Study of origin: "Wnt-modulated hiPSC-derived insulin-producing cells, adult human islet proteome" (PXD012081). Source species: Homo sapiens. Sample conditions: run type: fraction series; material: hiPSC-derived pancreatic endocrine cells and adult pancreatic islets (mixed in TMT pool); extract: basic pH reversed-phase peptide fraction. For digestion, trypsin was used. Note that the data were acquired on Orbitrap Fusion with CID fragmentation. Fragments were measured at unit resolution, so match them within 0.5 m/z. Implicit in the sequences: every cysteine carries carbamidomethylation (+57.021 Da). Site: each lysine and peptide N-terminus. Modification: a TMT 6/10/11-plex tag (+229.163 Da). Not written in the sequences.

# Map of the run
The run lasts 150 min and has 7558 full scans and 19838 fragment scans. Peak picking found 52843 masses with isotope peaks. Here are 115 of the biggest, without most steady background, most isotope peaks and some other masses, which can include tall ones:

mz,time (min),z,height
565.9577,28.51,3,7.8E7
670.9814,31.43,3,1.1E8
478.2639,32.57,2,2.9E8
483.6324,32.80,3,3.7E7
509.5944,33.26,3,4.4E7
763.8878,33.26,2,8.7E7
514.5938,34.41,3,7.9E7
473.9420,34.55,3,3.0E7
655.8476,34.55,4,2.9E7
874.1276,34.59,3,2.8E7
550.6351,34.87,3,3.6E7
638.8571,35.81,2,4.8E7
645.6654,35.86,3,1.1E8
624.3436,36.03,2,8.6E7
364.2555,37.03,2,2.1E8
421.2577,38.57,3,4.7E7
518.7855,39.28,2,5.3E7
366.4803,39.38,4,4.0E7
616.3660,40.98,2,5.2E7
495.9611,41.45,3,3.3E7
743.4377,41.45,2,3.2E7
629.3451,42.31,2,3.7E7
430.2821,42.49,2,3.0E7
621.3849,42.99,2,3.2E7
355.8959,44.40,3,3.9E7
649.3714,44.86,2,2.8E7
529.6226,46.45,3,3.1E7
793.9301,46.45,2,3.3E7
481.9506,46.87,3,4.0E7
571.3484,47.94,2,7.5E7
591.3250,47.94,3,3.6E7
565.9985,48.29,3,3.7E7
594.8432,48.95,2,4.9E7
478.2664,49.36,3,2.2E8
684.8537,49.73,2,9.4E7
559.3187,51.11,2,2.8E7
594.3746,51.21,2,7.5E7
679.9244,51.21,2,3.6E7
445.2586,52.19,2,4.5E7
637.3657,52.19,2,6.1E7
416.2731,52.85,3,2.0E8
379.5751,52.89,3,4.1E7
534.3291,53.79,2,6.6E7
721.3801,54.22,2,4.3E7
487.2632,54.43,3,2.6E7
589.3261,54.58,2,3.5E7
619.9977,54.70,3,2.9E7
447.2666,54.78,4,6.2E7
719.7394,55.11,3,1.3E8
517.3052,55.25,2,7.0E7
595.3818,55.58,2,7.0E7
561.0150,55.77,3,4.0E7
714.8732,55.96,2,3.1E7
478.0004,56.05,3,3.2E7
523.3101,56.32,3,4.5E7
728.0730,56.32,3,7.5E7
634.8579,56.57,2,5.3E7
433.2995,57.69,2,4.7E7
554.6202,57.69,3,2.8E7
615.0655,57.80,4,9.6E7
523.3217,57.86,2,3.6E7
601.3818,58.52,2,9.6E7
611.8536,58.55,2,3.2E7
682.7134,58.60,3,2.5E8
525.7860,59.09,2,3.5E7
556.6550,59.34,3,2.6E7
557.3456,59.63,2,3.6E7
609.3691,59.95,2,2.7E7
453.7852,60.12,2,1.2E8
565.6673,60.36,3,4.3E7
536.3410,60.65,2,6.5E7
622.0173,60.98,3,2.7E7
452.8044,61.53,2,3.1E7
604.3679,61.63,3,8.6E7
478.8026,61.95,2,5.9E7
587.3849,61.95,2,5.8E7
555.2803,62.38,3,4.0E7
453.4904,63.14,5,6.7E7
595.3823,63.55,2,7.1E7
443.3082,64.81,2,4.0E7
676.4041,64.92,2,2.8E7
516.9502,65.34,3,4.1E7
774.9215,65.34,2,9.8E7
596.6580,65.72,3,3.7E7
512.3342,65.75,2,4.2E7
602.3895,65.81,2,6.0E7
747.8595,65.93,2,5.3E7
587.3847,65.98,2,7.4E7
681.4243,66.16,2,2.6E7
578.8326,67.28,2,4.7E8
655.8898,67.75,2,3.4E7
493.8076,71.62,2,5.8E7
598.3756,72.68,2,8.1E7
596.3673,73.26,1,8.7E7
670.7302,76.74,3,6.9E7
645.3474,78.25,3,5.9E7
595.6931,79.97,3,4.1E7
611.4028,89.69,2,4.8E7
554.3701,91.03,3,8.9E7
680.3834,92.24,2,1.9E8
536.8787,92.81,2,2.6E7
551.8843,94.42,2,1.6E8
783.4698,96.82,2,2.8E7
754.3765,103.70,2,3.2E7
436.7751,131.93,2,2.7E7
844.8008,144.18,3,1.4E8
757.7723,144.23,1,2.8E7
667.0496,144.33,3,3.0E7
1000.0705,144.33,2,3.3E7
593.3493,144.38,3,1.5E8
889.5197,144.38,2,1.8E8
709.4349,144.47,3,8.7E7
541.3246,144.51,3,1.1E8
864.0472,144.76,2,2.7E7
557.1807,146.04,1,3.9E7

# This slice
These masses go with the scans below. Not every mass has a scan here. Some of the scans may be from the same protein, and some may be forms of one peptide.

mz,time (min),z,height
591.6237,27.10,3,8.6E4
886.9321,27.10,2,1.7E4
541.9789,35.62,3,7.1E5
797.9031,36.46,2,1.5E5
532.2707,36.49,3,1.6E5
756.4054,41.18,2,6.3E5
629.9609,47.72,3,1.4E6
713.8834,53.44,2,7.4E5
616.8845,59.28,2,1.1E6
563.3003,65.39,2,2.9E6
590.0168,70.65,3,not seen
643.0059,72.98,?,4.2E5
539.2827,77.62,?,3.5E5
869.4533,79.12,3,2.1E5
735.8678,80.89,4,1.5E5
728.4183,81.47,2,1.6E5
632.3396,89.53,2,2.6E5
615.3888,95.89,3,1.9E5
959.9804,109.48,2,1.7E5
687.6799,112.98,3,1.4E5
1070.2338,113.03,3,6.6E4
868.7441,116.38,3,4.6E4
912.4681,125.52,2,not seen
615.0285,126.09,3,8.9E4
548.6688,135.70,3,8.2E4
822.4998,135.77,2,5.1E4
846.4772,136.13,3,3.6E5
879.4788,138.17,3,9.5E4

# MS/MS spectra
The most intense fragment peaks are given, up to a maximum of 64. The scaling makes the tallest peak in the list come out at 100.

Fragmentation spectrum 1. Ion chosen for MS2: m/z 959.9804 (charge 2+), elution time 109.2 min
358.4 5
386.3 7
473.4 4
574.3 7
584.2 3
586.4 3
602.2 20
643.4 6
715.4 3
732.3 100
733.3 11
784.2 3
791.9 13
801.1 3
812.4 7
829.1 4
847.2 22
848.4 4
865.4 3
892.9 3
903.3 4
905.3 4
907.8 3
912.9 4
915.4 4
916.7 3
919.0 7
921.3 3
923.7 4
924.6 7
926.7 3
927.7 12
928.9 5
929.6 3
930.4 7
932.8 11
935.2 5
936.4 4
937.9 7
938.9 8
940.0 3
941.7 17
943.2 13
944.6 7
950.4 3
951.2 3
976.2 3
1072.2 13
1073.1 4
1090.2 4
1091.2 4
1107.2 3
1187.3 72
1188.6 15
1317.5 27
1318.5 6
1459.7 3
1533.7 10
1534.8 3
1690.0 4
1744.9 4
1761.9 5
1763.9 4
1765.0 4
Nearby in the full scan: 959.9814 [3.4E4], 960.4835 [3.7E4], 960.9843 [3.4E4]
Leading candidate: GVSEPLMEN(deam)GSGAWVR
Match probability: 0.98
Matched peaks:
358.4 5 unknown
386.3 7 b2
473.4 4 b3
574.3 7 a4
584.2 3 b4-H2O
586.4 3 unknown
602.2 20 b4
643.4 6 unknown
715.4 3 unknown
732.3 100 y7
733.3 11 y7 iso1
784.2 3 unknown
791.9 13 unknown
801.1 3 unknown
812.4 7 b6
829.1 4 unknown
847.2 22 y8
848.4 4 y8 iso1
865.4 3 unknown
892.9 3 unknown
903.3 4 unknown
905.3 4 unknown
907.8 3 unknown
912.9 4 unknown
915.4 4 a7
916.7 3 unknown
919.0 7 unknown
921.3 3 unknown
923.7 4 unknown
924.6 7 unknown
926.7 3 unknown
927.7 12 unknown
928.9 5 unknown
929.6 3 unknown
930.4 7 unknown
932.8 11 unknown
935.2 5 unknown
936.4 4 unknown
937.9 7 unknown
938.9 8 unknown
940.0 3 unknown
941.7 17 unknown
943.2 13 b7
944.6 7 unknown
950.4 3 unknown
951.2 3 unknown
976.2 3 unknown
1072.2 13 unknown
1073.1 4 unknown
1090.2 4 unknown
1091.2 4 unknown
1107.2 3 unknown
1187.3 72 b9
1188.6 15 unknown
1317.5 27 y12
1318.5 6 y12 iso1
1459.7 3 b13
1533.7 10 y14
1534.8 3 y14 iso1
1690.0 4 unknown
1744.9 4 b15
1761.9 5 unknown
1763.9 4 unknown
1765.0 4 unknown

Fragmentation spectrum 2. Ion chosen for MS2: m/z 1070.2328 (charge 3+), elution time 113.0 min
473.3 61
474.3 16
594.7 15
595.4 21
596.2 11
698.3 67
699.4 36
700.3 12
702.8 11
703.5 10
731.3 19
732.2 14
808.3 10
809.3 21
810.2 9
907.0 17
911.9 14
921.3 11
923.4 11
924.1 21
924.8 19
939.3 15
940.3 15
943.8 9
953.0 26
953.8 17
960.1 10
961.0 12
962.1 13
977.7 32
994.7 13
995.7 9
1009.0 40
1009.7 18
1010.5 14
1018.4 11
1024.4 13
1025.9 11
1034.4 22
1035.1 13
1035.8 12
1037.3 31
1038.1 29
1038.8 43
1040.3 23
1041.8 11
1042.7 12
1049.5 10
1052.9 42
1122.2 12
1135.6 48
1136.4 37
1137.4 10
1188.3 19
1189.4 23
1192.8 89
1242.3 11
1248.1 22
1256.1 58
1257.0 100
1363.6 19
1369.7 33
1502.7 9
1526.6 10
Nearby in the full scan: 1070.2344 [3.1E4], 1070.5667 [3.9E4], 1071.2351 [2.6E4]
Leading candidate: TREDNDLDSQVSQEGLGPVLQPQPK
Match probability: 0.99
Matched peaks:
473.3 61 y2
474.3 16 y2 iso1
594.7 15 b8^2+
595.4 21 unknown
596.2 11 unknown
698.3 67 y4
699.4 36 y4 iso1
700.3 12 unknown
702.8 11 unknown
703.5 10 unknown
731.3 19 b4
732.2 14 unknown
808.3 10 unknown
809.3 21 unknown
810.2 9 unknown
907.0 17 unknown
911.9 14 unknown
921.3 11 unknown
923.4 11 unknown
924.1 21 b14^2+
924.8 19 unknown
939.3 15 unknown
940.3 15 unknown
943.8 9 unknown
953.0 26 unknown
953.8 17 unknown
960.1 10 unknown
961.0 12 unknown
962.1 13 unknown
977.7 32 unknown
994.7 13 unknown
995.7 9 unknown
1009.0 40 b16^2+
1009.7 18 unknown
1010.5 14 unknown
1018.4 11 unknown
1024.4 13 unknown
1025.9 11 unknown
1034.4 22 unknown
1035.1 13 unknown
1035.8 12 unknown
1037.3 31 b17^2+
1038.1 29 unknown
1038.8 43 y7
1040.3 23 unknown
1041.8 11 unknown
1042.7 12 unknown
1049.5 10 unknown
1052.9 42 unknown
1122.2 12 unknown
1135.6 48 y8 or b19^2+
1136.4 37 unknown
1137.4 10 unknown
1188.3 19 unknown
1189.4 23 unknown
1192.8 89 y9
1242.3 11 unknown
1248.1 22 unknown
1256.1 58 b21^2+
1257.0 100 unknown
1363.6 19 unknown
1369.7 33 unknown
1502.7 9 b11
1526.6 10 unknown

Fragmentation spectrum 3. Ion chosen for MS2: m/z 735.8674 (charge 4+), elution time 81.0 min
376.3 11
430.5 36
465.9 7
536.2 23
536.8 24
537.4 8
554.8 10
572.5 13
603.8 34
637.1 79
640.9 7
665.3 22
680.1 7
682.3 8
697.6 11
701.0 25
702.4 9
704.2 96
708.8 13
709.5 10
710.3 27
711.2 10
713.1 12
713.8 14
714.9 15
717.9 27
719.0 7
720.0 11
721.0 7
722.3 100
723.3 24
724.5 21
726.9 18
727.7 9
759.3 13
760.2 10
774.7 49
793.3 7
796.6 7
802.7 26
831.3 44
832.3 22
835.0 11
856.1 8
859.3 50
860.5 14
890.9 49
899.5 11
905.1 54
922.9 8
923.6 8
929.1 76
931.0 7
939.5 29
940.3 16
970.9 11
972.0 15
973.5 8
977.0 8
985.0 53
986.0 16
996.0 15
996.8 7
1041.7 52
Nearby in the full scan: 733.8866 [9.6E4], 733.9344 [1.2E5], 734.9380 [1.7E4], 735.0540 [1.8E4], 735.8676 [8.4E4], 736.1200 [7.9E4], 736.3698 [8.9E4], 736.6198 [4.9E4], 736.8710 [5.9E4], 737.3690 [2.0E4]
Leading candidate: KNPCNAEFQNFCIHGECK
Match probability: 0.99
Matched peaks:
376.3 11 y1
430.5 36 unknown
465.9 7 unknown
536.2 23 y2
536.8 24 b5^2+
537.4 8 unknown
554.8 10 unknown
572.5 13 b6^2+
603.8 34 unknown
637.1 79 unknown
640.9 7 unknown
665.3 22 y3
680.1 7 unknown
682.3 8 unknown
697.6 11 y9^2+
701.0 25 unknown
702.4 9 unknown
704.2 96 unknown
708.8 13 unknown
709.5 10 unknown
710.3 27 b8^2+
711.2 10 unknown
713.1 12 unknown
713.8 14 unknown
714.9 15 unknown
717.9 27 unknown
719.0 7 unknown
720.0 11 unknown
721.0 7 unknown
722.3 100 y4
723.3 24 y4 iso1
724.5 21 unknown
726.9 18 unknown
727.7 9 unknown
759.3 13 unknown
760.2 10 unknown
774.7 49 b9^2+
793.3 7 unknown
796.6 7 unknown
802.7 26 unknown
831.3 44 b10^2+
832.3 22 unknown
835.0 11 y11^2+
856.1 8 unknown
859.3 50 y5
860.5 14 unknown
890.9 49 unknown
899.5 11 y12^2+
905.1 54 b11^2+
922.9 8 unknown
923.6 8 unknown
929.1 76 unknown
931.0 7 unknown
939.5 29 unknown
940.3 16 unknown
970.9 11 unknown
972.0 15 unknown
973.5 8 unknown
977.0 8 unknown
985.0 53 b12^2+
986.0 16 unknown
996.0 15 unknown
996.8 7 unknown
1041.7 52 b13^2+

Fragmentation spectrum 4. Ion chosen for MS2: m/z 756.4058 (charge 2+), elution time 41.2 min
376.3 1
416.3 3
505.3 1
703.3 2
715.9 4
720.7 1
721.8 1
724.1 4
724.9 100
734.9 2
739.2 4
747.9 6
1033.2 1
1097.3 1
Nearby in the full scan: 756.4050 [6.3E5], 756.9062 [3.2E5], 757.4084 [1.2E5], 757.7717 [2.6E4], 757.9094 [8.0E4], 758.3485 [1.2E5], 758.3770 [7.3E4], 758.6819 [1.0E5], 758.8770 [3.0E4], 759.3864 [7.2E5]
Leading candidate: ADTM(ox)TLEEK
Match probability: 0.90
Matched peaks:
376.3 1 y1
416.3 3 b2
505.3 1 y2
703.3 2 unknown
715.9 4 unknown
720.7 1 unknown
721.8 1 unknown
724.1 4 unknown
724.9 100 unknown
734.9 2 unknown
739.2 4 unknown
747.9 6 unknown
1033.2 1 unknown
1097.3 1 unknown

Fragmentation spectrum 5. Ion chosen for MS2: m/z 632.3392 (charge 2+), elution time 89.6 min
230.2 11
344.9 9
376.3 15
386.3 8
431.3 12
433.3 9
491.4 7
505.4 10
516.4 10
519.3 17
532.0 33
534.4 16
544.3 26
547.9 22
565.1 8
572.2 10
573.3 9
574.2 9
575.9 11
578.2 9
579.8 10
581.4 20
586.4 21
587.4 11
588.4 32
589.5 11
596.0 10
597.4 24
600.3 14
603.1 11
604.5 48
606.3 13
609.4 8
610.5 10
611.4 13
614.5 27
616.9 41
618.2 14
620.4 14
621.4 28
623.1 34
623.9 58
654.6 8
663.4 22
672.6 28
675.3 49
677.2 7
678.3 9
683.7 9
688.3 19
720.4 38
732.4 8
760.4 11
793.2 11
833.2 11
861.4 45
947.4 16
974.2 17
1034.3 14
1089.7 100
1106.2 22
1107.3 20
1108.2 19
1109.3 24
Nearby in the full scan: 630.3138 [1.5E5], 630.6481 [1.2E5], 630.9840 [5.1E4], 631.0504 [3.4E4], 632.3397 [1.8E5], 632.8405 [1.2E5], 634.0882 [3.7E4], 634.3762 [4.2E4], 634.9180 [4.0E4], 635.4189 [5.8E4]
Leading candidate: SNIMWLDR
Match probability: 0.99
Matched peaks:
230.2 11 unknown
344.9 9 unknown
376.3 15 unknown
386.3 8 y3-NH3
431.3 12 b2
433.3 9 unknown
491.4 7 unknown
505.4 10 unknown
516.4 10 a3
519.3 17 unknown
532.0 33 unknown
534.4 16 unknown
544.3 26 b3
547.9 22 unknown
565.1 8 unknown
572.2 10 unknown
573.3 9 unknown
574.2 9 unknown
575.9 11 unknown
578.2 9 unknown
579.8 10 unknown
581.4 20 unknown
586.4 21 unknown
587.4 11 unknown
588.4 32 unknown
589.5 11 unknown
596.0 10 unknown
597.4 24 unknown
600.3 14 unknown
603.1 11 unknown
604.5 48 unknown
606.3 13 unknown
609.4 8 unknown
610.5 10 unknown
611.4 13 unknown
614.5 27 unknown
616.9 41 unknown
618.2 14 unknown
620.4 14 unknown
621.4 28 unknown
623.1 34 precursor-H2O^2+
623.9 58 unknown
654.6 8 unknown
663.4 22 unknown
672.6 28 unknown
675.3 49 b4
677.2 7 unknown
678.3 9 unknown
683.7 9 unknown
688.3 19 unknown
720.4 38 y5
732.4 8 unknown
760.4 11 unknown
793.2 11 unknown
833.2 11 y6
861.4 45 b5
947.4 16 y7
974.2 17 unknown
1034.3 14 unknown
1089.7 100 b7
1106.2 22 unknown
1107.3 20 unknown
1108.2 19 unknown
1109.3 24 unknown

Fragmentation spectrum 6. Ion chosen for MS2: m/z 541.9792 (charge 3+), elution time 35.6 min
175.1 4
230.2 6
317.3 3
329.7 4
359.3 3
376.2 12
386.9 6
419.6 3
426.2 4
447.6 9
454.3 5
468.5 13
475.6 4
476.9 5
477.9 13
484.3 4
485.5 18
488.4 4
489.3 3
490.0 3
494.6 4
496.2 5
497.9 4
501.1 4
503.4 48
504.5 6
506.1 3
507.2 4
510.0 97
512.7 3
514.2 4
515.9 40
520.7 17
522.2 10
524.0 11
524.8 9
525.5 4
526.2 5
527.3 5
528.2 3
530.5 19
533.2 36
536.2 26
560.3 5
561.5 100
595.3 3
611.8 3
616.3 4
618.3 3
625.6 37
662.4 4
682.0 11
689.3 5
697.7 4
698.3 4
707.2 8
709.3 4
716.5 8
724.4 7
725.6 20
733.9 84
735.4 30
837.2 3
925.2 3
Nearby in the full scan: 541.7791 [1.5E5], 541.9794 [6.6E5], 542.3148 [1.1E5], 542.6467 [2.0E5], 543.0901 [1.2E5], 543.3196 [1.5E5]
Leading candidate: AKNYADQISR
Match probability: 0.99
Matched peaks:
175.1 4 y1
230.2 6 unknown
317.3 3 unknown
329.7 4 unknown
359.3 3 unknown
376.2 12 unknown
386.9 6 unknown
419.6 3 unknown
426.2 4 unknown
447.6 9 unknown
454.3 5 unknown
468.5 13 b4^2+
475.6 4 unknown
476.9 5 unknown
477.9 13 unknown
484.3 4 unknown
485.5 18 unknown
488.4 4 unknown
489.3 3 unknown
490.0 3 unknown
494.6 4 unknown
496.2 5 unknown
497.9 4 unknown
501.1 4 unknown
503.4 48 y4
504.5 6 y4 iso1
506.1 3 unknown
507.2 4 unknown
510.0 97 unknown
512.7 3 unknown
514.2 4 unknown
515.9 40 unknown
520.7 17 unknown
522.2 10 unknown
524.0 11 unknown
524.8 9 unknown
525.5 4 unknown
526.2 5 unknown
527.3 5 unknown
528.2 3 unknown
530.5 19 unknown
533.2 36 unknown
536.2 26 precursor-H2O^3+
560.3 5 unknown
561.5 100 b6^2+
595.3 3 unknown
611.8 3 unknown
616.3 4 unknown
618.3 3 y5
625.6 37 b7^2+
662.4 4 y9^2+
682.0 11 b8^2+
689.3 5 y6
697.7 4 unknown
698.3 4 unknown
707.2 8 unknown
709.3 4 unknown
716.5 8 b9-H2O^2+
724.4 7 unknown
725.6 20 b9^2+
733.9 84 unknown
735.4 30 unknown
837.2 3 unknown
925.2 3 unknown

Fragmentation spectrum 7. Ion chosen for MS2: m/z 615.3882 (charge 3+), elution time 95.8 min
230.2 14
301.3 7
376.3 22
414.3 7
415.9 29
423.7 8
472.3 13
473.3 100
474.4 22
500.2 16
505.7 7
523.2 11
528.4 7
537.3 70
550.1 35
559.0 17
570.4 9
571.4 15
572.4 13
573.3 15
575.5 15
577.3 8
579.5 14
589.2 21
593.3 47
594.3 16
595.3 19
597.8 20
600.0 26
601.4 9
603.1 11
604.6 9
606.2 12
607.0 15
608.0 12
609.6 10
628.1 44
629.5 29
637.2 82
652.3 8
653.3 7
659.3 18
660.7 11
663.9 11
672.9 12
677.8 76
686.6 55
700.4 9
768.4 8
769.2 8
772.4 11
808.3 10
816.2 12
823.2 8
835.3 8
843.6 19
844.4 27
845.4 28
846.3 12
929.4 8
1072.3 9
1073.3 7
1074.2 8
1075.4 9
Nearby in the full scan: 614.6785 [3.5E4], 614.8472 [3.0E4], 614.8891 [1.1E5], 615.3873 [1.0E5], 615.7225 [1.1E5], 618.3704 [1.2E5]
Leading candidate: NKELELSVPK
Match probability: 0.99
Matched peaks:
230.2 14 unknown
301.3 7 unknown
376.3 22 y1
414.3 7 unknown
415.9 29 b3^2+
423.7 8 unknown
472.3 13 b4^2+
473.3 100 y2
474.4 22 y2 iso1
500.2 16 unknown
505.7 7 unknown
523.2 11 unknown
528.4 7 unknown
537.3 70 b5^2+
550.1 35 unknown
559.0 17 unknown
570.4 9 unknown
571.4 15 unknown
572.4 13 unknown
573.3 15 unknown
575.5 15 unknown
577.3 8 unknown
579.5 14 unknown
589.2 21 unknown
593.3 47 b6^2+
594.3 16 unknown
595.3 19 unknown
597.8 20 unknown
600.0 26 unknown
601.4 9 unknown
603.1 11 unknown
604.6 9 unknown
606.2 12 unknown
607.0 15 unknown
608.0 12 unknown
609.6 10 precursor-H2O^3+
628.1 44 b7-H2O^2+
629.5 29 unknown
637.2 82 b7^2+
652.3 8 unknown
653.3 7 unknown
659.3 18 y4
660.7 11 unknown
663.9 11 unknown
672.9 12 unknown
677.8 76 unknown
686.6 55 b8^2+
700.4 9 unknown
768.4 8 unknown
769.2 8 unknown
772.4 11 y5
808.3 10 unknown
816.2 12 unknown
823.2 8 unknown
835.3 8 unknown
843.6 19 unknown
844.4 27 unknown
845.4 28 unknown
846.3 12 unknown
929.4 8 unknown
1072.3 9 unknown
1073.3 7 unknown
1074.2 8 unknown
1075.4 9 unknown

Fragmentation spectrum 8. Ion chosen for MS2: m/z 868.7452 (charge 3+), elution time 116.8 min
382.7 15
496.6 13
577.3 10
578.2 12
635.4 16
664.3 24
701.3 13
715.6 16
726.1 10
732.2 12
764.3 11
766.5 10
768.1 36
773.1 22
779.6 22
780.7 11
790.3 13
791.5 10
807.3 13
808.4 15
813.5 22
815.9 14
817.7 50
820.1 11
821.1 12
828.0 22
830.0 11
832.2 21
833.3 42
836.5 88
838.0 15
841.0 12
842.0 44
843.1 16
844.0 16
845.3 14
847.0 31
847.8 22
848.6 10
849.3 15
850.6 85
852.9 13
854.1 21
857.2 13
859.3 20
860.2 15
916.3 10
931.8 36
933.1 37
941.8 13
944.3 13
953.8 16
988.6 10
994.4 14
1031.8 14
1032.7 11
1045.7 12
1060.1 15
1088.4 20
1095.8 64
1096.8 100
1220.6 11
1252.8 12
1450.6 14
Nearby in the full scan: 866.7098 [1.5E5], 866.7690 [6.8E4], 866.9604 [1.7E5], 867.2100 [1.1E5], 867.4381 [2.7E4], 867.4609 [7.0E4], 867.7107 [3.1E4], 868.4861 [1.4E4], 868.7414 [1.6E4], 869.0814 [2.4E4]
Leading candidate: LHGLNINYN(deam)CEICGNYTYR
Match probability: 0.50
Close rivals: LHGLNIN(deam)YNCEICGNYTYR [0.15]; none of these [0.35]
These differ only in where the modification sits.
Matched peaks under the best match:
382.7 15 b5^2+
496.6 13 b7^2+
577.3 10 unknown
578.2 12 unknown
635.4 16 b9^2+
664.3 24 unknown
701.3 13 unknown
715.6 16 b10^2+
726.1 10 y11^2+
732.2 12 unknown
764.3 11 b5
766.5 10 unknown
768.1 36 unknown
773.1 22 unknown
779.6 22 unknown
780.7 11 unknown
790.3 13 unknown
791.5 10 unknown
807.3 13 y12^2+
808.4 15 unknown
813.5 22 unknown
815.9 14 unknown
817.7 50 unknown
820.1 11 unknown
821.1 12 unknown
828.0 22 unknown
830.0 11 unknown
832.2 21 unknown
833.3 42 unknown
836.5 88 b12^2+
838.0 15 unknown
841.0 12 unknown
842.0 44 unknown
843.1 16 unknown
844.0 16 unknown
845.3 14 unknown
847.0 31 unknown
847.8 22 unknown
848.6 10 unknown
849.3 15 unknown
850.6 85 unknown
852.9 13 unknown
854.1 21 unknown
857.2 13 unknown
859.3 20 unknown
860.2 15 unknown
916.3 10 y7-NH3 or b13^2+
931.8 36 unknown
933.1 37 y7
941.8 13 unknown
944.3 13 unknown
953.8 16 unknown
988.6 10 unknown
994.4 14 unknown
1031.8 14 unknown
1032.7 11 unknown
1045.7 12 unknown
1060.1 15 unknown
1088.4 20 unknown
1095.8 64 unknown
1096.8 100 unknown
1220.6 11 unknown
1252.8 12 unknown
1450.6 14 y11

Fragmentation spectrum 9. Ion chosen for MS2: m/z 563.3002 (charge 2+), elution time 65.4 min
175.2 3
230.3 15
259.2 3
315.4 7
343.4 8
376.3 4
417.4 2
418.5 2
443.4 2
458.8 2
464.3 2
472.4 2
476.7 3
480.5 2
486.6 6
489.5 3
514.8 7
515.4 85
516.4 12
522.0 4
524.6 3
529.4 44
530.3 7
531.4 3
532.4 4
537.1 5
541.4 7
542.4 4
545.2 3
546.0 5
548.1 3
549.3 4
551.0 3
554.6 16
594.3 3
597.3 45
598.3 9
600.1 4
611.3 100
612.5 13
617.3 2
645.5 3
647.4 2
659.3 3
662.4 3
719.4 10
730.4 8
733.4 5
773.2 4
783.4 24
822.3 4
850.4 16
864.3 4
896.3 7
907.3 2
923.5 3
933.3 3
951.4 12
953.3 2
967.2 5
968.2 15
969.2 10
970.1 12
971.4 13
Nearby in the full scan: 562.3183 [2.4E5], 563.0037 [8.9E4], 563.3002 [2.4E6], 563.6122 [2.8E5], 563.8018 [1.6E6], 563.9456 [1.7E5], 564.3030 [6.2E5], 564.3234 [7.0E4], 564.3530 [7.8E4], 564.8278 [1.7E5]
Leading candidate: IGDFGMTR
Match probability: 0.99
Matched peaks:
175.2 3 y1
230.3 15 unknown
259.2 3 y2-NH3
315.4 7 unknown
343.4 8 b1
376.3 4 unknown
417.4 2 unknown
418.5 2 unknown
443.4 2 unknown
458.8 2 unknown
464.3 2 y4
472.4 2 unknown
476.7 3 unknown
480.5 2 unknown
486.6 6 unknown
489.5 3 unknown
514.8 7 unknown
515.4 85 b3
516.4 12 b3 iso1
522.0 4 unknown
524.6 3 unknown
529.4 44 unknown
530.3 7 unknown
531.4 3 unknown
532.4 4 unknown
537.1 5 unknown
541.4 7 unknown
542.4 4 unknown
545.2 3 unknown
546.0 5 unknown
548.1 3 unknown
549.3 4 unknown
551.0 3 unknown
554.6 16 precursor-H2O^2+
594.3 3 y5-NH3
597.3 45 unknown
598.3 9 unknown
600.1 4 unknown
611.3 100 y5
612.5 13 y5 iso1
617.3 2 unknown
645.5 3 unknown
647.4 2 unknown
659.3 3 unknown
662.4 3 b4
719.4 10 b5
730.4 8 unknown
733.4 5 unknown
773.2 4 unknown
783.4 24 y7
822.3 4 unknown
850.4 16 b6
864.3 4 unknown
896.3 7 unknown
907.3 2 unknown
923.5 3 a7
933.3 3 unknown
951.4 12 b7
953.3 2 unknown
967.2 5 unknown
968.2 15 unknown
969.2 10 unknown
970.1 12 unknown
971.4 13 unknown

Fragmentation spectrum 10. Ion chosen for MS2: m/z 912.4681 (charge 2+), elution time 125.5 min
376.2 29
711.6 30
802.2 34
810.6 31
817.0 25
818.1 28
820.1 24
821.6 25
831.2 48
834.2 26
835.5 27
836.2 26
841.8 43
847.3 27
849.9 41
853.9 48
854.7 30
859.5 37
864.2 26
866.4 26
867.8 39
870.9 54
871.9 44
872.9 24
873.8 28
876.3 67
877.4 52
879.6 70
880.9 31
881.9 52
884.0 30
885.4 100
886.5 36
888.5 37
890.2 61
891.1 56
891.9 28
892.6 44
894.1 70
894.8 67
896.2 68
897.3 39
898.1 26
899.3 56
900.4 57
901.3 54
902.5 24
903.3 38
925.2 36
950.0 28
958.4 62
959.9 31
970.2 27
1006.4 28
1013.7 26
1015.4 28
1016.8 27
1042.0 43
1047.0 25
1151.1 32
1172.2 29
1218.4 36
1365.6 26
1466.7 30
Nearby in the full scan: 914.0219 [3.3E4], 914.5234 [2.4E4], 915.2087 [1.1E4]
Leading candidate: QTFTFAPESWPQR
Match probability: 0.90
Matched peaks:
376.2 29 unknown
711.6 30 unknown
802.2 34 y6
810.6 31 unknown
817.0 25 unknown
818.1 28 unknown
820.1 24 unknown
821.6 25 unknown
831.2 48 unknown
834.2 26 unknown
835.5 27 unknown
836.2 26 unknown
841.8 43 unknown
847.3 27 unknown
849.9 41 unknown
853.9 48 unknown
854.7 30 b5
859.5 37 unknown
864.2 26 unknown
866.4 26 unknown
867.8 39 unknown
870.9 54 unknown
871.9 44 unknown
872.9 24 unknown
873.8 28 unknown
876.3 67 unknown
877.4 52 unknown
879.6 70 unknown
880.9 31 unknown
881.9 52 unknown
884.0 30 unknown
885.4 100 unknown
886.5 36 unknown
888.5 37 unknown
890.2 61 unknown
891.1 56 unknown
891.9 28 unknown
892.6 44 unknown
894.1 70 unknown
894.8 67 unknown
896.2 68 unknown
897.3 39 unknown
898.1 26 unknown
899.3 56 y7
900.4 57 unknown
901.3 54 unknown
902.5 24 unknown
903.3 38 precursor-H2O^2+
925.2 36 unknown
950.0 28 unknown
958.4 62 unknown
959.9 31 unknown
970.2 27 unknown
1006.4 28 unknown
1013.7 26 unknown
1015.4 28 unknown
1016.8 27 unknown
1042.0 43 unknown
1047.0 25 unknown
1151.1 32 unknown
1172.2 29 unknown
1218.4 36 y10
1365.6 26 y11
1466.7 30 y12

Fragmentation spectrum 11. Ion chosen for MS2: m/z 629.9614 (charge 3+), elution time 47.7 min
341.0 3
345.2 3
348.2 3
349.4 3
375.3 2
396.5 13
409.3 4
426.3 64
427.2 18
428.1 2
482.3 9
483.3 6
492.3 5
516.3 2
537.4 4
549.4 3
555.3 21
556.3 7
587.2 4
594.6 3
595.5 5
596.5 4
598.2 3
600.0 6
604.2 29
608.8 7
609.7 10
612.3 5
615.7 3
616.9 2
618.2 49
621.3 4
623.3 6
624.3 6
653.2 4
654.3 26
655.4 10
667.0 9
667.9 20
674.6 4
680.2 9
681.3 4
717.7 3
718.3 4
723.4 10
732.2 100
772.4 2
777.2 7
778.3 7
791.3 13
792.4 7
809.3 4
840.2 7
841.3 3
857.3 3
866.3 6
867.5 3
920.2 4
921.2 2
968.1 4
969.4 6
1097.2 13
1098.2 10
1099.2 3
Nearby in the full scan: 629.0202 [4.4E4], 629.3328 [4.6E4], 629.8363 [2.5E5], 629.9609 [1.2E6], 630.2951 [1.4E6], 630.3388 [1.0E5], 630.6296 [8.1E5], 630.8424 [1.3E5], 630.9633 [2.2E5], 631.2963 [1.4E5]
Leading candidate: DFMGCQEHVEPGPR
Match probability: 0.99
Matched peaks:
341.0 3 unknown
345.2 3 b1
348.2 3 unknown
349.4 3 unknown
375.3 2 unknown
396.5 13 y7^2+
409.3 4 unknown
426.3 64 y4
427.2 18 y4 iso1
428.1 2 unknown
482.3 9 unknown
483.3 6 unknown
492.3 5 b2
516.3 2 unknown
537.4 4 unknown
549.4 3 unknown
555.3 21 y5
556.3 7 y5 iso1
587.2 4 unknown
594.6 3 unknown
595.5 5 unknown
596.5 4 unknown
598.2 3 unknown
600.0 6 unknown
604.2 29 unknown
608.8 7 unknown
609.7 10 unknown
612.3 5 unknown
615.7 3 unknown
616.9 2 unknown
618.2 49 b8^2+
621.3 4 unknown
623.3 6 b3
624.3 6 unknown
653.2 4 unknown
654.3 26 y6
655.4 10 y6 iso1
667.0 9 b9^2+
667.9 20 unknown
674.6 4 unknown
680.2 9 b4
681.3 4 b4 iso1
717.7 3 unknown
718.3 4 unknown
723.4 10 unknown
732.2 100 b10^2+
772.4 2 unknown
777.2 7 unknown
778.3 7 unknown
791.3 13 y7
792.4 7 y7 iso1
809.3 4 unknown
840.2 7 b5
841.3 3 b5 iso1
857.3 3 b13^2+
866.3 6 unknown
867.5 3 unknown
920.2 4 unknown
921.2 2 unknown
968.1 4 unknown
969.4 6 unknown
1097.2 13 b7
1098.2 10 b7 iso1
1099.2 3 unknown

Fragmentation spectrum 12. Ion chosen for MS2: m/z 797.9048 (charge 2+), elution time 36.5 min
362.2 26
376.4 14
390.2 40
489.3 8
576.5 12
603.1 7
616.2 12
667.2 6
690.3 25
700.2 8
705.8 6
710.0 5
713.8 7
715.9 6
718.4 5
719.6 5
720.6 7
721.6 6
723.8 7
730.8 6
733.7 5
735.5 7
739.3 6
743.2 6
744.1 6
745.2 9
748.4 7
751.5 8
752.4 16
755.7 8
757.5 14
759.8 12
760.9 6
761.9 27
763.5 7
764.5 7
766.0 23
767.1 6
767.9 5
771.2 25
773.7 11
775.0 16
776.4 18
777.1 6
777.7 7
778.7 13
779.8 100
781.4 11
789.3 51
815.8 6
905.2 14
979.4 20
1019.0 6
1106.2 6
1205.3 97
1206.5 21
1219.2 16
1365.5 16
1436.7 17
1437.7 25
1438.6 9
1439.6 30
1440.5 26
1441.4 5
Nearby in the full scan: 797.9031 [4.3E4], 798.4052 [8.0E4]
Leading candidate: CPECENSLK
Match probability: 0.99
Matched peaks:
362.2 26 a1
376.4 14 y1
390.2 40 b1
489.3 8 y2
576.5 12 y3
603.1 7 y8^2+
616.2 12 b3
667.2 6 unknown
690.3 25 y4
700.2 8 unknown
705.8 6 unknown
710.0 5 unknown
713.8 7 unknown
715.9 6 unknown
718.4 5 unknown
719.6 5 unknown
720.6 7 unknown
721.6 6 unknown
723.8 7 unknown
730.8 6 unknown
733.7 5 unknown
735.5 7 unknown
739.3 6 unknown
743.2 6 unknown
744.1 6 unknown
745.2 9 unknown
748.4 7 unknown
751.5 8 unknown
752.4 16 unknown
755.7 8 unknown
757.5 14 unknown
759.8 12 unknown
760.9 6 unknown
761.9 27 unknown
763.5 7 unknown
764.5 7 unknown
766.0 23 unknown
767.1 6 unknown
767.9 5 unknown
771.2 25 unknown
773.7 11 unknown
775.0 16 unknown
776.4 18 b4
777.1 6 unknown
777.7 7 unknown
778.7 13 unknown
779.8 100 unknown
781.4 11 unknown
789.3 51 precursor-H2O^2+
815.8 6 unknown
905.2 14 b5
979.4 20 y6
1019.0 6 unknown
1106.2 6 b7
1205.3 97 y8
1206.5 21 y8 iso1
1219.2 16 unknown
1365.5 16 unknown
1436.7 17 unknown
1437.7 25 unknown
1438.6 9 unknown
1439.6 30 unknown
1440.5 26 unknown
1441.4 5 unknown

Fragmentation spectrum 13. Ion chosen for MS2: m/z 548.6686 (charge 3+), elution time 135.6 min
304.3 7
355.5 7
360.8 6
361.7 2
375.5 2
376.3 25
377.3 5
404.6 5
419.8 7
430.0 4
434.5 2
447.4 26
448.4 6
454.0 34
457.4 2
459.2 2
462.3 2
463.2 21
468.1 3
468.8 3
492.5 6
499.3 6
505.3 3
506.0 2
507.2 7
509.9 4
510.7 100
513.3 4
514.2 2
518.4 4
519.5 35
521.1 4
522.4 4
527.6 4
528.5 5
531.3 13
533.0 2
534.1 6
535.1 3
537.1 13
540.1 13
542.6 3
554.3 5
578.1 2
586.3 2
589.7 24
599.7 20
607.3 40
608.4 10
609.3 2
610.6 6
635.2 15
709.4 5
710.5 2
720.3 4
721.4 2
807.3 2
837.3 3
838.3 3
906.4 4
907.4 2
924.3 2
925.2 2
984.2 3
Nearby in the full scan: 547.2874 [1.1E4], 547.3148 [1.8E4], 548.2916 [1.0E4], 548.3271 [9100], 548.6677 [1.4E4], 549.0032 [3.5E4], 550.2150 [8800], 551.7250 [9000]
Leading candidate: VAPLVQSLCAK
Match probability: 0.99
Matched peaks:
304.3 7 unknown
355.5 7 unknown
360.8 6 unknown
361.7 2 unknown
375.5 2 unknown
376.3 25 y1
377.3 5 y1 iso1
404.6 5 unknown
419.8 7 unknown
430.0 4 unknown
434.5 2 unknown
447.4 26 y2
448.4 6 y2 iso1
454.0 34 b7-H2O^2+
457.4 2 unknown
459.2 2 unknown
462.3 2 unknown
463.2 21 b7^2+
468.1 3 unknown
468.8 3 unknown
492.5 6 unknown
499.3 6 unknown
505.3 3 unknown
506.0 2 unknown
507.2 7 unknown
509.9 4 unknown
510.7 100 b8-H2O^2+
513.3 4 unknown
514.2 2 unknown
518.4 4 unknown
519.5 35 b8^2+
521.1 4 unknown
522.4 4 unknown
527.6 4 unknown
528.5 5 unknown
531.3 13 unknown
533.0 2 unknown
534.1 6 unknown
535.1 3 unknown
537.1 13 unknown
540.1 13 unknown
542.6 3 unknown
554.3 5 unknown
578.1 2 unknown
586.3 2 unknown
589.7 24 unknown
599.7 20 b9^2+
607.3 40 y3
608.4 10 y3 iso1
609.3 2 unknown
610.6 6 b4
635.2 15 b10^2+
709.4 5 b5
710.5 2 b5 iso1
720.3 4 unknown
721.4 2 unknown
807.3 2 unknown
837.3 3 unknown
838.3 3 unknown
906.4 4 unknown
907.4 2 unknown
924.3 2 unknown
925.2 2 unknown
984.2 3 unknown

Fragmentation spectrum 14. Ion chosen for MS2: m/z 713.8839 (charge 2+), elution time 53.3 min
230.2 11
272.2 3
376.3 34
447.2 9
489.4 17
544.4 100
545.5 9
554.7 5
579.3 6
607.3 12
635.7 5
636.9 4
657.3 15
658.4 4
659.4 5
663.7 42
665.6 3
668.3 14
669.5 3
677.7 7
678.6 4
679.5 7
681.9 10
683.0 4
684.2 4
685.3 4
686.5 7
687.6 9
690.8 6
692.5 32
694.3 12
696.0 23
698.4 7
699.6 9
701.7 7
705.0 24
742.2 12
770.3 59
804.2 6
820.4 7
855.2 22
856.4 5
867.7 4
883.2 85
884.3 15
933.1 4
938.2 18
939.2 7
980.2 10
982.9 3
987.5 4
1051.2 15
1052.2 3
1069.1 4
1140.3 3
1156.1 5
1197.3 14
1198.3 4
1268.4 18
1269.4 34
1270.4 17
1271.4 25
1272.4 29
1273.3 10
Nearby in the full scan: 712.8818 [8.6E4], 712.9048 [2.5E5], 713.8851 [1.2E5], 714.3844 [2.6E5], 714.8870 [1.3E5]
Leading candidate: GCCYIPAK
Match probability: 0.99
Matched peaks:
230.2 11 unknown
272.2 3 unknown
376.3 34 y1
447.2 9 b2 or y2
489.4 17 unknown
544.4 100 y3
545.5 9 y3 iso1
554.7 5 unknown
579.3 6 a3
607.3 12 b3
635.7 5 unknown
636.9 4 unknown
657.3 15 y4
658.4 4 y4 iso1
659.4 5 unknown
663.7 42 unknown
665.6 3 unknown
668.3 14 unknown
669.5 3 unknown
677.7 7 unknown
678.6 4 unknown
679.5 7 unknown
681.9 10 unknown
683.0 4 unknown
684.2 4 unknown
685.3 4 unknown
686.5 7 unknown
687.6 9 unknown
690.8 6 unknown
692.5 32 unknown
694.3 12 unknown
696.0 23 unknown
698.4 7 unknown
699.6 9 unknown
701.7 7 unknown
705.0 24 precursor-H2O^2+
742.2 12 unknown
770.3 59 b4
804.2 6 unknown
820.4 7 unknown
855.2 22 unknown
856.4 5 unknown
867.7 4 unknown
883.2 85 b5
884.3 15 b5 iso1
933.1 4 unknown
938.2 18 unknown
939.2 7 unknown
980.2 10 unknown
982.9 3 unknown
987.5 4 unknown
1051.2 15 unknown
1052.2 3 unknown
1069.1 4 unknown
1140.3 3 unknown
1156.1 5 unknown
1197.3 14 unknown
1198.3 4 unknown
1268.4 18 unknown
1269.4 34 unknown
1270.4 17 unknown
1271.4 25 unknown
1272.4 29 unknown
1273.3 10 unknown

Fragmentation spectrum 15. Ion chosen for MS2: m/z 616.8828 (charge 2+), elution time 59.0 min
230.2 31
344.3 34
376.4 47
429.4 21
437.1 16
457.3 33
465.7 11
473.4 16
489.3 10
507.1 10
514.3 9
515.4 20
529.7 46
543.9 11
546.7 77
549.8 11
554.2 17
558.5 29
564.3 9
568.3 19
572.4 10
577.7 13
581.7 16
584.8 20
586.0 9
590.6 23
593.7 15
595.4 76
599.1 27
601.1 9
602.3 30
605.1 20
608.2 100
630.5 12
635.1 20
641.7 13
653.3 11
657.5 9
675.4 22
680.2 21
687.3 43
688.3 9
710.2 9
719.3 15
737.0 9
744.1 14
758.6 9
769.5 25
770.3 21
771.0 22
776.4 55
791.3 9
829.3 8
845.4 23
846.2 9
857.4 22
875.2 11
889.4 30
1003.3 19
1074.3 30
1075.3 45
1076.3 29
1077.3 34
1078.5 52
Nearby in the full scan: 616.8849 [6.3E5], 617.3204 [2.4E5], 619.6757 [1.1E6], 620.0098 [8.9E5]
Leading candidate: NLTEGLK
Match probability: 0.90
Matched peaks:
230.2 31 unknown
344.3 34 b1
376.4 47 y1
429.4 21 a2
437.1 16 unknown
457.3 33 b2
465.7 11 unknown
473.4 16 unknown
489.3 10 y2
507.1 10 unknown
514.3 9 unknown
515.4 20 unknown
529.7 46 unknown
543.9 11 unknown
546.7 77 unknown
549.8 11 unknown
554.2 17 unknown
558.5 29 b3
564.3 9 unknown
568.3 19 unknown
572.4 10 unknown
577.7 13 unknown
581.7 16 unknown
584.8 20 unknown
586.0 9 unknown
590.6 23 unknown
593.7 15 unknown
595.4 76 unknown
599.1 27 unknown
601.1 9 unknown
602.3 30 unknown
605.1 20 unknown
608.2 100 precursor-H2O^2+
630.5 12 unknown
635.1 20 unknown
641.7 13 unknown
653.3 11 unknown
657.5 9 unknown
675.4 22 y4
680.2 21 unknown
687.3 43 b4
688.3 9 b4 iso1
710.2 9 unknown
719.3 15 unknown
737.0 9 unknown
744.1 14 unknown
758.6 9 unknown
769.5 25 unknown
770.3 21 unknown
771.0 22 unknown
776.4 55 y5
791.3 9 unknown
829.3 8 unknown
845.4 23 unknown
846.2 9 unknown
857.4 22 b6
875.2 11 unknown
889.4 30 y6
1003.3 19 unknown
1074.3 30 unknown
1075.3 45 unknown
1076.3 29 unknown
1077.3 34 unknown
1078.5 52 unknown

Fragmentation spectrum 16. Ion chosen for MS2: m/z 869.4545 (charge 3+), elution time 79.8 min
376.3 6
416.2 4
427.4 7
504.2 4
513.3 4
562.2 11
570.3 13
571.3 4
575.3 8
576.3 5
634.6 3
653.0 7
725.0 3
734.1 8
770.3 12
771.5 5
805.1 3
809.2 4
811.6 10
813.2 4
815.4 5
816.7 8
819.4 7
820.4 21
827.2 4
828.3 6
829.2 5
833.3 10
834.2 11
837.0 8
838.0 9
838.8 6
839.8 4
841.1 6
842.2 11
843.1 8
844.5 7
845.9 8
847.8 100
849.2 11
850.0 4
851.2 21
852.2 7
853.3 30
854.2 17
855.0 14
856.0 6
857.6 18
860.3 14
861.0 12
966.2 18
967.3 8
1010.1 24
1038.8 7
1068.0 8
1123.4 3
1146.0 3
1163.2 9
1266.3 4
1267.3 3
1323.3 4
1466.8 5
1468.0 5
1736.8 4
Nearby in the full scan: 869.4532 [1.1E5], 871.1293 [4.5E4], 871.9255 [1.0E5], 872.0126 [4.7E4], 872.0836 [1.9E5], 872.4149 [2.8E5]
Leading candidate: no peptide assigned

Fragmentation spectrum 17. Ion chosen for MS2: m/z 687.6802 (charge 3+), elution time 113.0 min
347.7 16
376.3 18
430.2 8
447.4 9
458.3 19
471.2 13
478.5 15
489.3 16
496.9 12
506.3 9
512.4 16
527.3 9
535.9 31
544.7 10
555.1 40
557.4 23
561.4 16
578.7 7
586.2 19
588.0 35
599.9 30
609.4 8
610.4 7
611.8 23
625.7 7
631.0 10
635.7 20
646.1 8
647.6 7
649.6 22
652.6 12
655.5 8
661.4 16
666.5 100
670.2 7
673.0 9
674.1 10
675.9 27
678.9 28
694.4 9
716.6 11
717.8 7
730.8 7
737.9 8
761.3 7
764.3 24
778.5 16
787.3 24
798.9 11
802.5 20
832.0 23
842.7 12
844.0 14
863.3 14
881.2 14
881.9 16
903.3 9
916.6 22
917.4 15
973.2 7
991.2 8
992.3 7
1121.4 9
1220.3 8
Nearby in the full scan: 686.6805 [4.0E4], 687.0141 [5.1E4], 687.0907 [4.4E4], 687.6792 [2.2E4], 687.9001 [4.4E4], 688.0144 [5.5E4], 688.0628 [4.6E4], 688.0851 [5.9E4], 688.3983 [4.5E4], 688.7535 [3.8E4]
Leading candidate: VEVHFNDQVEEMSIR
Match probability: 0.99
Matched peaks:
347.7 16 b4^2+
376.3 18 unknown
430.2 8 a2
447.4 9 unknown
458.3 19 b2
471.2 13 unknown
478.5 15 b6^2+
489.3 16 y4-NH3
496.9 12 unknown
506.3 9 y4
512.4 16 unknown
527.3 9 unknown
535.9 31 b7^2+
544.7 10 unknown
555.1 40 unknown
557.4 23 b3
561.4 16 unknown
578.7 7 y14^3+
586.2 19 unknown
588.0 35 unknown
599.9 30 b8^2+
609.4 8 unknown
610.4 7 unknown
611.8 23 unknown
625.7 7 unknown
631.0 10 unknown
635.7 20 unknown
646.1 8 unknown
647.6 7 unknown
649.6 22 b9^2+
652.6 12 unknown
655.5 8 unknown
661.4 16 unknown
666.5 100 a4
670.2 7 unknown
673.0 9 unknown
674.1 10 unknown
675.9 27 unknown
678.9 28 unknown
694.4 9 b4
716.6 11 unknown
717.8 7 unknown
730.8 7 unknown
737.9 8 unknown
761.3 7 unknown
764.3 24 y6
778.5 16 b11^2+
787.3 24 unknown
798.9 11 unknown
802.5 20 y13^2+
832.0 23 unknown
842.7 12 unknown
844.0 14 b12^2+
863.3 14 y7
881.2 14 unknown
881.9 16 unknown
903.3 9 unknown
916.6 22 unknown
917.4 15 unknown
973.2 7 unknown
991.2 8 unknown
992.3 7 unknown
1121.4 9 unknown
1220.3 8 unknown

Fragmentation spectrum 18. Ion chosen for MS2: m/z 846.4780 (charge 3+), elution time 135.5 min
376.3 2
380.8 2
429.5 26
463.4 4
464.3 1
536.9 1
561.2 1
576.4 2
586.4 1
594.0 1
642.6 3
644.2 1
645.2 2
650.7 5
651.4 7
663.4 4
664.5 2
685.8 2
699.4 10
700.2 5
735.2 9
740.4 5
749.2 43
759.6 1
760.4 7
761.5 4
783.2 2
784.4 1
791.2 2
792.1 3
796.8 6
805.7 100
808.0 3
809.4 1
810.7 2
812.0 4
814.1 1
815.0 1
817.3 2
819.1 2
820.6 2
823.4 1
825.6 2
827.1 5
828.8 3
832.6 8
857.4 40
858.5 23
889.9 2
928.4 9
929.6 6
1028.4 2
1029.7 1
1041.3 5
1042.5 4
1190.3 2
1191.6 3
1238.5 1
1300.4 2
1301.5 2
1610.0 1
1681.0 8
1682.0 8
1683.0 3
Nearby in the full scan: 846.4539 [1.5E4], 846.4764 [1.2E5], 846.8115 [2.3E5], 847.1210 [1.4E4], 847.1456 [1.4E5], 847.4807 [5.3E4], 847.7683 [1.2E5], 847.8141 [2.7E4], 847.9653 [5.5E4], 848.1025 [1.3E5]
Leading candidate: SLRPEMENNPVLAPPSLSK
Match probability: 0.99
Matched peaks:
376.3 2 y1
380.8 2 unknown
429.5 26 y6^2+
463.4 4 y2
464.3 1 y2 iso1
536.9 1 unknown
561.2 1 unknown
576.4 2 y3
586.4 1 unknown
594.0 1 unknown
642.6 3 unknown
644.2 1 unknown
645.2 2 unknown
650.7 5 b9^2+
651.4 7 unknown
663.4 4 y4
664.5 2 y4 iso1
685.8 2 unknown
699.4 10 b10^2+
700.2 5 unknown
735.2 9 y18-H2O^3+
740.4 5 unknown
749.2 43 b11^2+
759.6 1 unknown
760.4 7 y5
761.5 4 y5 iso1
783.2 2 unknown
784.4 1 unknown
791.2 2 unknown
792.1 3 unknown
796.8 6 unknown
805.7 100 b12^2+
808.0 3 unknown
809.4 1 unknown
810.7 2 unknown
812.0 4 unknown
814.1 1 unknown
815.0 1 unknown
817.3 2 unknown
819.1 2 unknown
820.6 2 unknown
823.4 1 unknown
825.6 2 unknown
827.1 5 unknown
828.8 3 unknown
832.6 8 unknown
857.4 40 y6
858.5 23 y6 iso1
889.9 2 unknown
928.4 9 y7 or y15^2+
929.6 6 unknown
1028.4 2 unknown
1029.7 1 unknown
1041.3 5 unknown
1042.5 4 unknown
1190.3 2 unknown
1191.6 3 unknown
1238.5 1 unknown
1300.4 2 b9
1301.5 2 b9 iso1
1610.0 1 unknown
1681.0 8 b13
1682.0 8 b13 iso1
1683.0 3 unknown

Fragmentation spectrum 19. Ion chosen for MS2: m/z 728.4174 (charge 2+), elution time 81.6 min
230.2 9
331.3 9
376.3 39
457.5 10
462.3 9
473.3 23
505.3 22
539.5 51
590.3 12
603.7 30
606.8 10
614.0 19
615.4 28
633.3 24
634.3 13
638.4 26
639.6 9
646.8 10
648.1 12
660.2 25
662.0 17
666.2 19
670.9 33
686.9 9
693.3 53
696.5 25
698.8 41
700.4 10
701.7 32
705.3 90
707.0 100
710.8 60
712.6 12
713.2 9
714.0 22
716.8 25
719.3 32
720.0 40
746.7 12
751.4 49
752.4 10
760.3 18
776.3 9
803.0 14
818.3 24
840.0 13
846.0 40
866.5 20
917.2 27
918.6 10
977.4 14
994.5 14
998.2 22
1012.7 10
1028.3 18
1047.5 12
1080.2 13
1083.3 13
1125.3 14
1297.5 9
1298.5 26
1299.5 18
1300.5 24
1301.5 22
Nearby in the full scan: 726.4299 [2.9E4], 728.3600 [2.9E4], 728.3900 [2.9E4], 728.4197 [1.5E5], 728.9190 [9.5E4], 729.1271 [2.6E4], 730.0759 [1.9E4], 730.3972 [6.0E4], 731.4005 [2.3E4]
Leading candidate: TMQDIVYK
Match probability: 0.99
Matched peaks:
230.2 9 unknown
331.3 9 b1
376.3 39 y1 or y4^2+
457.5 10 unknown
462.3 9 b2
473.3 23 unknown
505.3 22 unknown
539.5 51 y2
590.3 12 b3
603.7 30 unknown
606.8 10 unknown
614.0 19 unknown
615.4 28 unknown
633.3 24 unknown
634.3 13 unknown
638.4 26 y3
639.6 9 unknown
646.8 10 unknown
648.1 12 unknown
660.2 25 unknown
662.0 17 unknown
666.2 19 unknown
670.9 33 unknown
686.9 9 unknown
693.3 53 unknown
696.5 25 unknown
698.8 41 unknown
700.4 10 unknown
701.7 32 unknown
705.3 90 b4
707.0 100 unknown
710.8 60 unknown
712.6 12 unknown
713.2 9 unknown
714.0 22 unknown
716.8 25 unknown
719.3 32 precursor-H2O^2+
720.0 40 unknown
746.7 12 unknown
751.4 49 y4
752.4 10 y4 iso1
760.3 18 unknown
776.3 9 unknown
803.0 14 unknown
818.3 24 b5
840.0 13 unknown
846.0 40 unknown
866.5 20 y5
917.2 27 unknown
918.6 10 unknown
977.4 14 unknown
994.5 14 y6
998.2 22 unknown
1012.7 10 unknown
1028.3 18 unknown
1047.5 12 unknown
1080.2 13 unknown
1083.3 13 unknown
1125.3 14 unknown
1297.5 9 unknown
1298.5 26 unknown
1299.5 18 unknown
1300.5 24 unknown
1301.5 22 unknown

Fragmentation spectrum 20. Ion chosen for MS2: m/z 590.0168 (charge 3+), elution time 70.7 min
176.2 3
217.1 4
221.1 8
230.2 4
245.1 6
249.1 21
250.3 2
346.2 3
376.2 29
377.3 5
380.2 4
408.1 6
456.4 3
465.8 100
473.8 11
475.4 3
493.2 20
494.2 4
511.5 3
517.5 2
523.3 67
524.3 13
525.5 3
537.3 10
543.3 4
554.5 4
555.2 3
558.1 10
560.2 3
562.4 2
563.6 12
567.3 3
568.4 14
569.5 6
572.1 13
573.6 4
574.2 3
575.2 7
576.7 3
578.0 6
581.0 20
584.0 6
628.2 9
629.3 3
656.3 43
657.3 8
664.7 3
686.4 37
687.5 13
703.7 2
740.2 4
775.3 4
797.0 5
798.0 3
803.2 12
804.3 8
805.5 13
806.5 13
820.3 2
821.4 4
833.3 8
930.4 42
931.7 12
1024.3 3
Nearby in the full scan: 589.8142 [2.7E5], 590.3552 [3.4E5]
Leading candidate: no confident match

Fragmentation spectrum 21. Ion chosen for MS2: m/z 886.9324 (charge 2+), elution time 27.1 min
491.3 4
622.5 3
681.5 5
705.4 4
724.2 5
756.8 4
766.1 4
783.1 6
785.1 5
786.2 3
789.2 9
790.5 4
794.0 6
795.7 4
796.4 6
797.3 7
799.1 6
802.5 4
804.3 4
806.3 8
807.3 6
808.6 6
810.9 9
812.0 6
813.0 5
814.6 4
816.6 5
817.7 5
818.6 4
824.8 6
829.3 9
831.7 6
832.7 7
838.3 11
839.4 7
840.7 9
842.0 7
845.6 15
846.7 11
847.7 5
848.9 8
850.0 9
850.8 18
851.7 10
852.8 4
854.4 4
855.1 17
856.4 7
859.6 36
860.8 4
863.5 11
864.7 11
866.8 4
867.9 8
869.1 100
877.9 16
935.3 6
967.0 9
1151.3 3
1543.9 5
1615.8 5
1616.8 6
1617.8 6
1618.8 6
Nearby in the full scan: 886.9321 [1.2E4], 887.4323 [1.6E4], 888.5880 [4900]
Leading candidate: TCMSEETSNQK
Match probability: 0.90
Matched peaks:
491.3 4 b2
622.5 3 unknown
681.5 5 unknown
705.4 4 y4
724.2 5 unknown
756.8 4 unknown
766.1 4 unknown
783.1 6 unknown
785.1 5 unknown
786.2 3 unknown
789.2 9 y5-NH3
790.5 4 unknown
794.0 6 unknown
795.7 4 unknown
796.4 6 unknown
797.3 7 unknown
799.1 6 unknown
802.5 4 unknown
804.3 4 unknown
806.3 8 y5
807.3 6 unknown
808.6 6 unknown
810.9 9 unknown
812.0 6 unknown
813.0 5 unknown
814.6 4 unknown
816.6 5 unknown
817.7 5 unknown
818.6 4 unknown
824.8 6 unknown
829.3 9 unknown
831.7 6 unknown
832.7 7 unknown
838.3 11 b5
839.4 7 b5 iso1
840.7 9 unknown
842.0 7 unknown
845.6 15 unknown
846.7 11 unknown
847.7 5 unknown
848.9 8 unknown
850.0 9 unknown
850.8 18 unknown
851.7 10 unknown
852.8 4 unknown
854.4 4 unknown
855.1 17 unknown
856.4 7 unknown
859.6 36 unknown
860.8 4 unknown
863.5 11 unknown
864.7 11 unknown
866.8 4 unknown
867.9 8 unknown
869.1 100 unknown
877.9 16 precursor-H2O^2+
935.3 6 y6
967.0 9 unknown
1151.3 3 unknown
1543.9 5 unknown
1615.8 5 unknown
1616.8 6 unknown
1617.8 6 unknown
1618.8 6 unknown

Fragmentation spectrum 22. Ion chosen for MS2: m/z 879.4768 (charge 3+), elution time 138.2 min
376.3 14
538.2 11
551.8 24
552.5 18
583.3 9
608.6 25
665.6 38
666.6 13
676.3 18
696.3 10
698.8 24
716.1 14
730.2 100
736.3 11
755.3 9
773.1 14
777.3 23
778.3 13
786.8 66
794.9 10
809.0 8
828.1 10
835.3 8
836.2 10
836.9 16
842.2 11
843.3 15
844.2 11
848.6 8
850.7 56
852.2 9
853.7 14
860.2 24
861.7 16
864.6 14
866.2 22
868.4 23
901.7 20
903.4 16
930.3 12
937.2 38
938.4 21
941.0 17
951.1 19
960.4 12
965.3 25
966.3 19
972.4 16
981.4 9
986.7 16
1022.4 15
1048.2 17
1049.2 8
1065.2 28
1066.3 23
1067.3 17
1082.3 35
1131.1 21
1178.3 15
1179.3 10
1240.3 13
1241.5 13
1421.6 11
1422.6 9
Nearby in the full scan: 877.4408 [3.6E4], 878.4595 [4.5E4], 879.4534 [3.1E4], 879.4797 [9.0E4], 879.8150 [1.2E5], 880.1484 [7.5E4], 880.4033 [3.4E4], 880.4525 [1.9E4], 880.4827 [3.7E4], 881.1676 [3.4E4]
Leading candidate: LGQGIGPIHLNEIQCTGNEK
Match probability: 0.99
Matched peaks:
376.3 14 y1
538.2 11 unknown
551.8 24 unknown
552.5 18 unknown
583.3 9 unknown
608.6 25 b10^2+
665.6 38 b11^2+
666.6 13 unknown
676.3 18 y4
696.3 10 unknown
698.8 24 unknown
716.1 14 unknown
730.2 100 b12^2+
736.3 11 unknown
755.3 9 b6
773.1 14 unknown
777.3 23 y5
778.3 13 y5 iso1
786.8 66 b13^2+
794.9 10 unknown
809.0 8 unknown
828.1 10 unknown
835.3 8 b7-NH3
836.2 10 y12^2+
836.9 16 unknown
842.2 11 unknown
843.3 15 unknown
844.2 11 unknown
848.6 8 unknown
850.7 56 b14^2+
852.2 9 b7
853.7 14 unknown
860.2 24 unknown
861.7 16 unknown
864.6 14 unknown
866.2 22 unknown
868.4 23 unknown
901.7 20 unknown
903.4 16 unknown
930.3 12 b15^2+
937.2 38 y6
938.4 21 y6 iso1
941.0 17 unknown
951.1 19 unknown
960.4 12 unknown
965.3 25 b8
966.3 19 b8 iso1
972.4 16 unknown
981.4 9 b16^2+
986.7 16 unknown
1022.4 15 unknown
1048.2 17 unknown
1049.2 8 unknown
1065.2 28 y7
1066.3 23 y7 iso1
1067.3 17 unknown
1082.3 35 unknown
1131.1 21 b19^2+
1178.3 15 y8
1179.3 10 y8 iso1
1240.3 13 unknown
1241.5 13 unknown
1421.6 11 y10
1422.6 9 y10 iso1

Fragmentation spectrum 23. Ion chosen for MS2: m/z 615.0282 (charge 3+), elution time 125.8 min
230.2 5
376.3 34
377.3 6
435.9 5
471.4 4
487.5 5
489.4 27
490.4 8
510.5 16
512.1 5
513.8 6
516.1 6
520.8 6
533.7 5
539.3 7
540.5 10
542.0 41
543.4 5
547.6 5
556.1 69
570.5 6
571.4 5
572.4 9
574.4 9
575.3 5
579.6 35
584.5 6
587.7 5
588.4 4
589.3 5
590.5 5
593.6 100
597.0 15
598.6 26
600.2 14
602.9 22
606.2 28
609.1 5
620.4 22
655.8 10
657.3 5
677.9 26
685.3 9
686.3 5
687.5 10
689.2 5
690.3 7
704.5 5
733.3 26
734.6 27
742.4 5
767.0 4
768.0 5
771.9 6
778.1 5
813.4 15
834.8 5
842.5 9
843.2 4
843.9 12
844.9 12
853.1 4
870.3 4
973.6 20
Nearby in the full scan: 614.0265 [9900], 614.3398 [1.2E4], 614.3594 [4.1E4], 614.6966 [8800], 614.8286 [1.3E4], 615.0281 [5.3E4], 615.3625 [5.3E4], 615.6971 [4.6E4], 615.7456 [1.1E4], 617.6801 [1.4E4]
Leading candidate: IQTIQCHLMLK
Match probability: 0.99
Matched peaks:
230.2 5 unknown
376.3 34 y1
377.3 6 y1 iso1
435.9 5 y5^2+
471.4 4 unknown
487.5 5 b6^2+
489.4 27 y2
490.4 8 y2 iso1
510.5 16 unknown
512.1 5 unknown
513.8 6 unknown
516.1 6 unknown
520.8 6 unknown
533.7 5 unknown
539.3 7 unknown
540.5 10 unknown
542.0 41 unknown
543.4 5 unknown
547.6 5 unknown
556.1 69 b7^2+
570.5 6 unknown
571.4 5 unknown
572.4 9 b3
574.4 9 unknown
575.3 5 unknown
579.6 35 y7^2+
584.5 6 unknown
587.7 5 unknown
588.4 4 unknown
589.3 5 unknown
590.5 5 unknown
593.6 100 unknown
597.0 15 unknown
598.6 26 unknown
600.2 14 unknown
602.9 22 unknown
606.2 28 unknown
609.1 5 unknown
620.4 22 y3
655.8 10 unknown
657.3 5 unknown
677.9 26 b9^2+ or y9-H2O^2+
685.3 9 unknown
686.3 5 unknown
687.5 10 unknown
689.2 5 unknown
690.3 7 unknown
704.5 5 unknown
733.3 26 y4
734.6 27 b10^2+
742.4 5 unknown
767.0 4 unknown
768.0 5 unknown
771.9 6 unknown
778.1 5 unknown
813.4 15 unknown
834.8 5 unknown
842.5 9 unknown
843.2 4 unknown
843.9 12 unknown
844.9 12 unknown
853.1 4 unknown
870.3 4 unknown
973.6 20 b6

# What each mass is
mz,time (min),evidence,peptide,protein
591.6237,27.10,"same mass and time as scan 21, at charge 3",TCMSEETSNQK,VEZF1
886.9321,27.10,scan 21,TCMSEETSNQK,VEZF1
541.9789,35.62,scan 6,AKNYADQISR,SPAG9 (or a close relative)
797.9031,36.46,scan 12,CPECENSLK,TTC17
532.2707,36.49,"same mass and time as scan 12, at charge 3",CPECENSLK,TTC17
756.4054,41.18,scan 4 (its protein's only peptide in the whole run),ADTM(ox)TLEEK,SEPTIN3 (rests on one peptide)
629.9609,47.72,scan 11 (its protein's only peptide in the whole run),DFMGCQEHVEPGPR,MMP15 (rests on one peptide)
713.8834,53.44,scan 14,GCCYIPAK,GAA
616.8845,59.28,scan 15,NLTEGLK,SKIC3 (or a close relative)
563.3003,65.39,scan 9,IGDFGMTR,IGF1R (or a close relative)
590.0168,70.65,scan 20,unassigned,-
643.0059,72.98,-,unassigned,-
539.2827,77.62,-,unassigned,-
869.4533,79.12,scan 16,unassigned,-
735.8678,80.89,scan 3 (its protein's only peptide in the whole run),KNPCNAEFQNFCIHGECK,AREG (rests on one peptide)
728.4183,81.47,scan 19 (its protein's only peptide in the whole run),TMQDIVYK,PCGF3 (rests on one peptide)
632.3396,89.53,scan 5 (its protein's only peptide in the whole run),SNIMWLDR,IGSF3 (rests on one peptide)
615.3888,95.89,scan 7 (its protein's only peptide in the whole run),NKELELSVPK,SETD1B (rests on one peptide)
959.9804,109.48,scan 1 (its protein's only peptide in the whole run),GVSEPLMEN(deam)GSGAWVR,MAN2B1 (rests on one peptide)
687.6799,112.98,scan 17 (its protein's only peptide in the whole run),VEVHFNDQVEEMSIR,TBCEL (rests on one peptide)
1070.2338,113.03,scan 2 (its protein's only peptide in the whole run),TREDNDLDSQVSQEGLGPVLQPQPK,HAX1 (rests on one peptide)
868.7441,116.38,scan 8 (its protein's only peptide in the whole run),LHGLNINYN(deam)CEICGNYTYR (uncertain),"SF3A3, if the peptide is right (rests on one peptide)"
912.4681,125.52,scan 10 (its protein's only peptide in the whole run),QTFTFAPESWPQR,RTN3 (rests on one peptide)
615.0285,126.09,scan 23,IQTIQCHLMLK,TTC17
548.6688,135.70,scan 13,VAPLVQSLCAK,FADS1
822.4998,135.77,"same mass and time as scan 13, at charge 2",VAPLVQSLCAK,FADS1
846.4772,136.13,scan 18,SLRPEMENNPVLAPPSLSK,IGF1R
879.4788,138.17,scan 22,LGQGIGPIHLNEIQCTGNEK,LOXL2

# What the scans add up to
- Scans 9 and 18: 2 peptides of Insulin-like growth factor 1 receptor (IGF1R, P08069). These scans cover residues 1093-1111 and 1151-1158 of its 1367 residues. 1 of the peptides could also come from a close relative.
- Scans 12 and 23: 2 peptides of Tetratricopeptide repeat protein 17 (TTC17, Q96AE7). These scans cover residues 722-730 and 1125-1135 of its 1141 residues.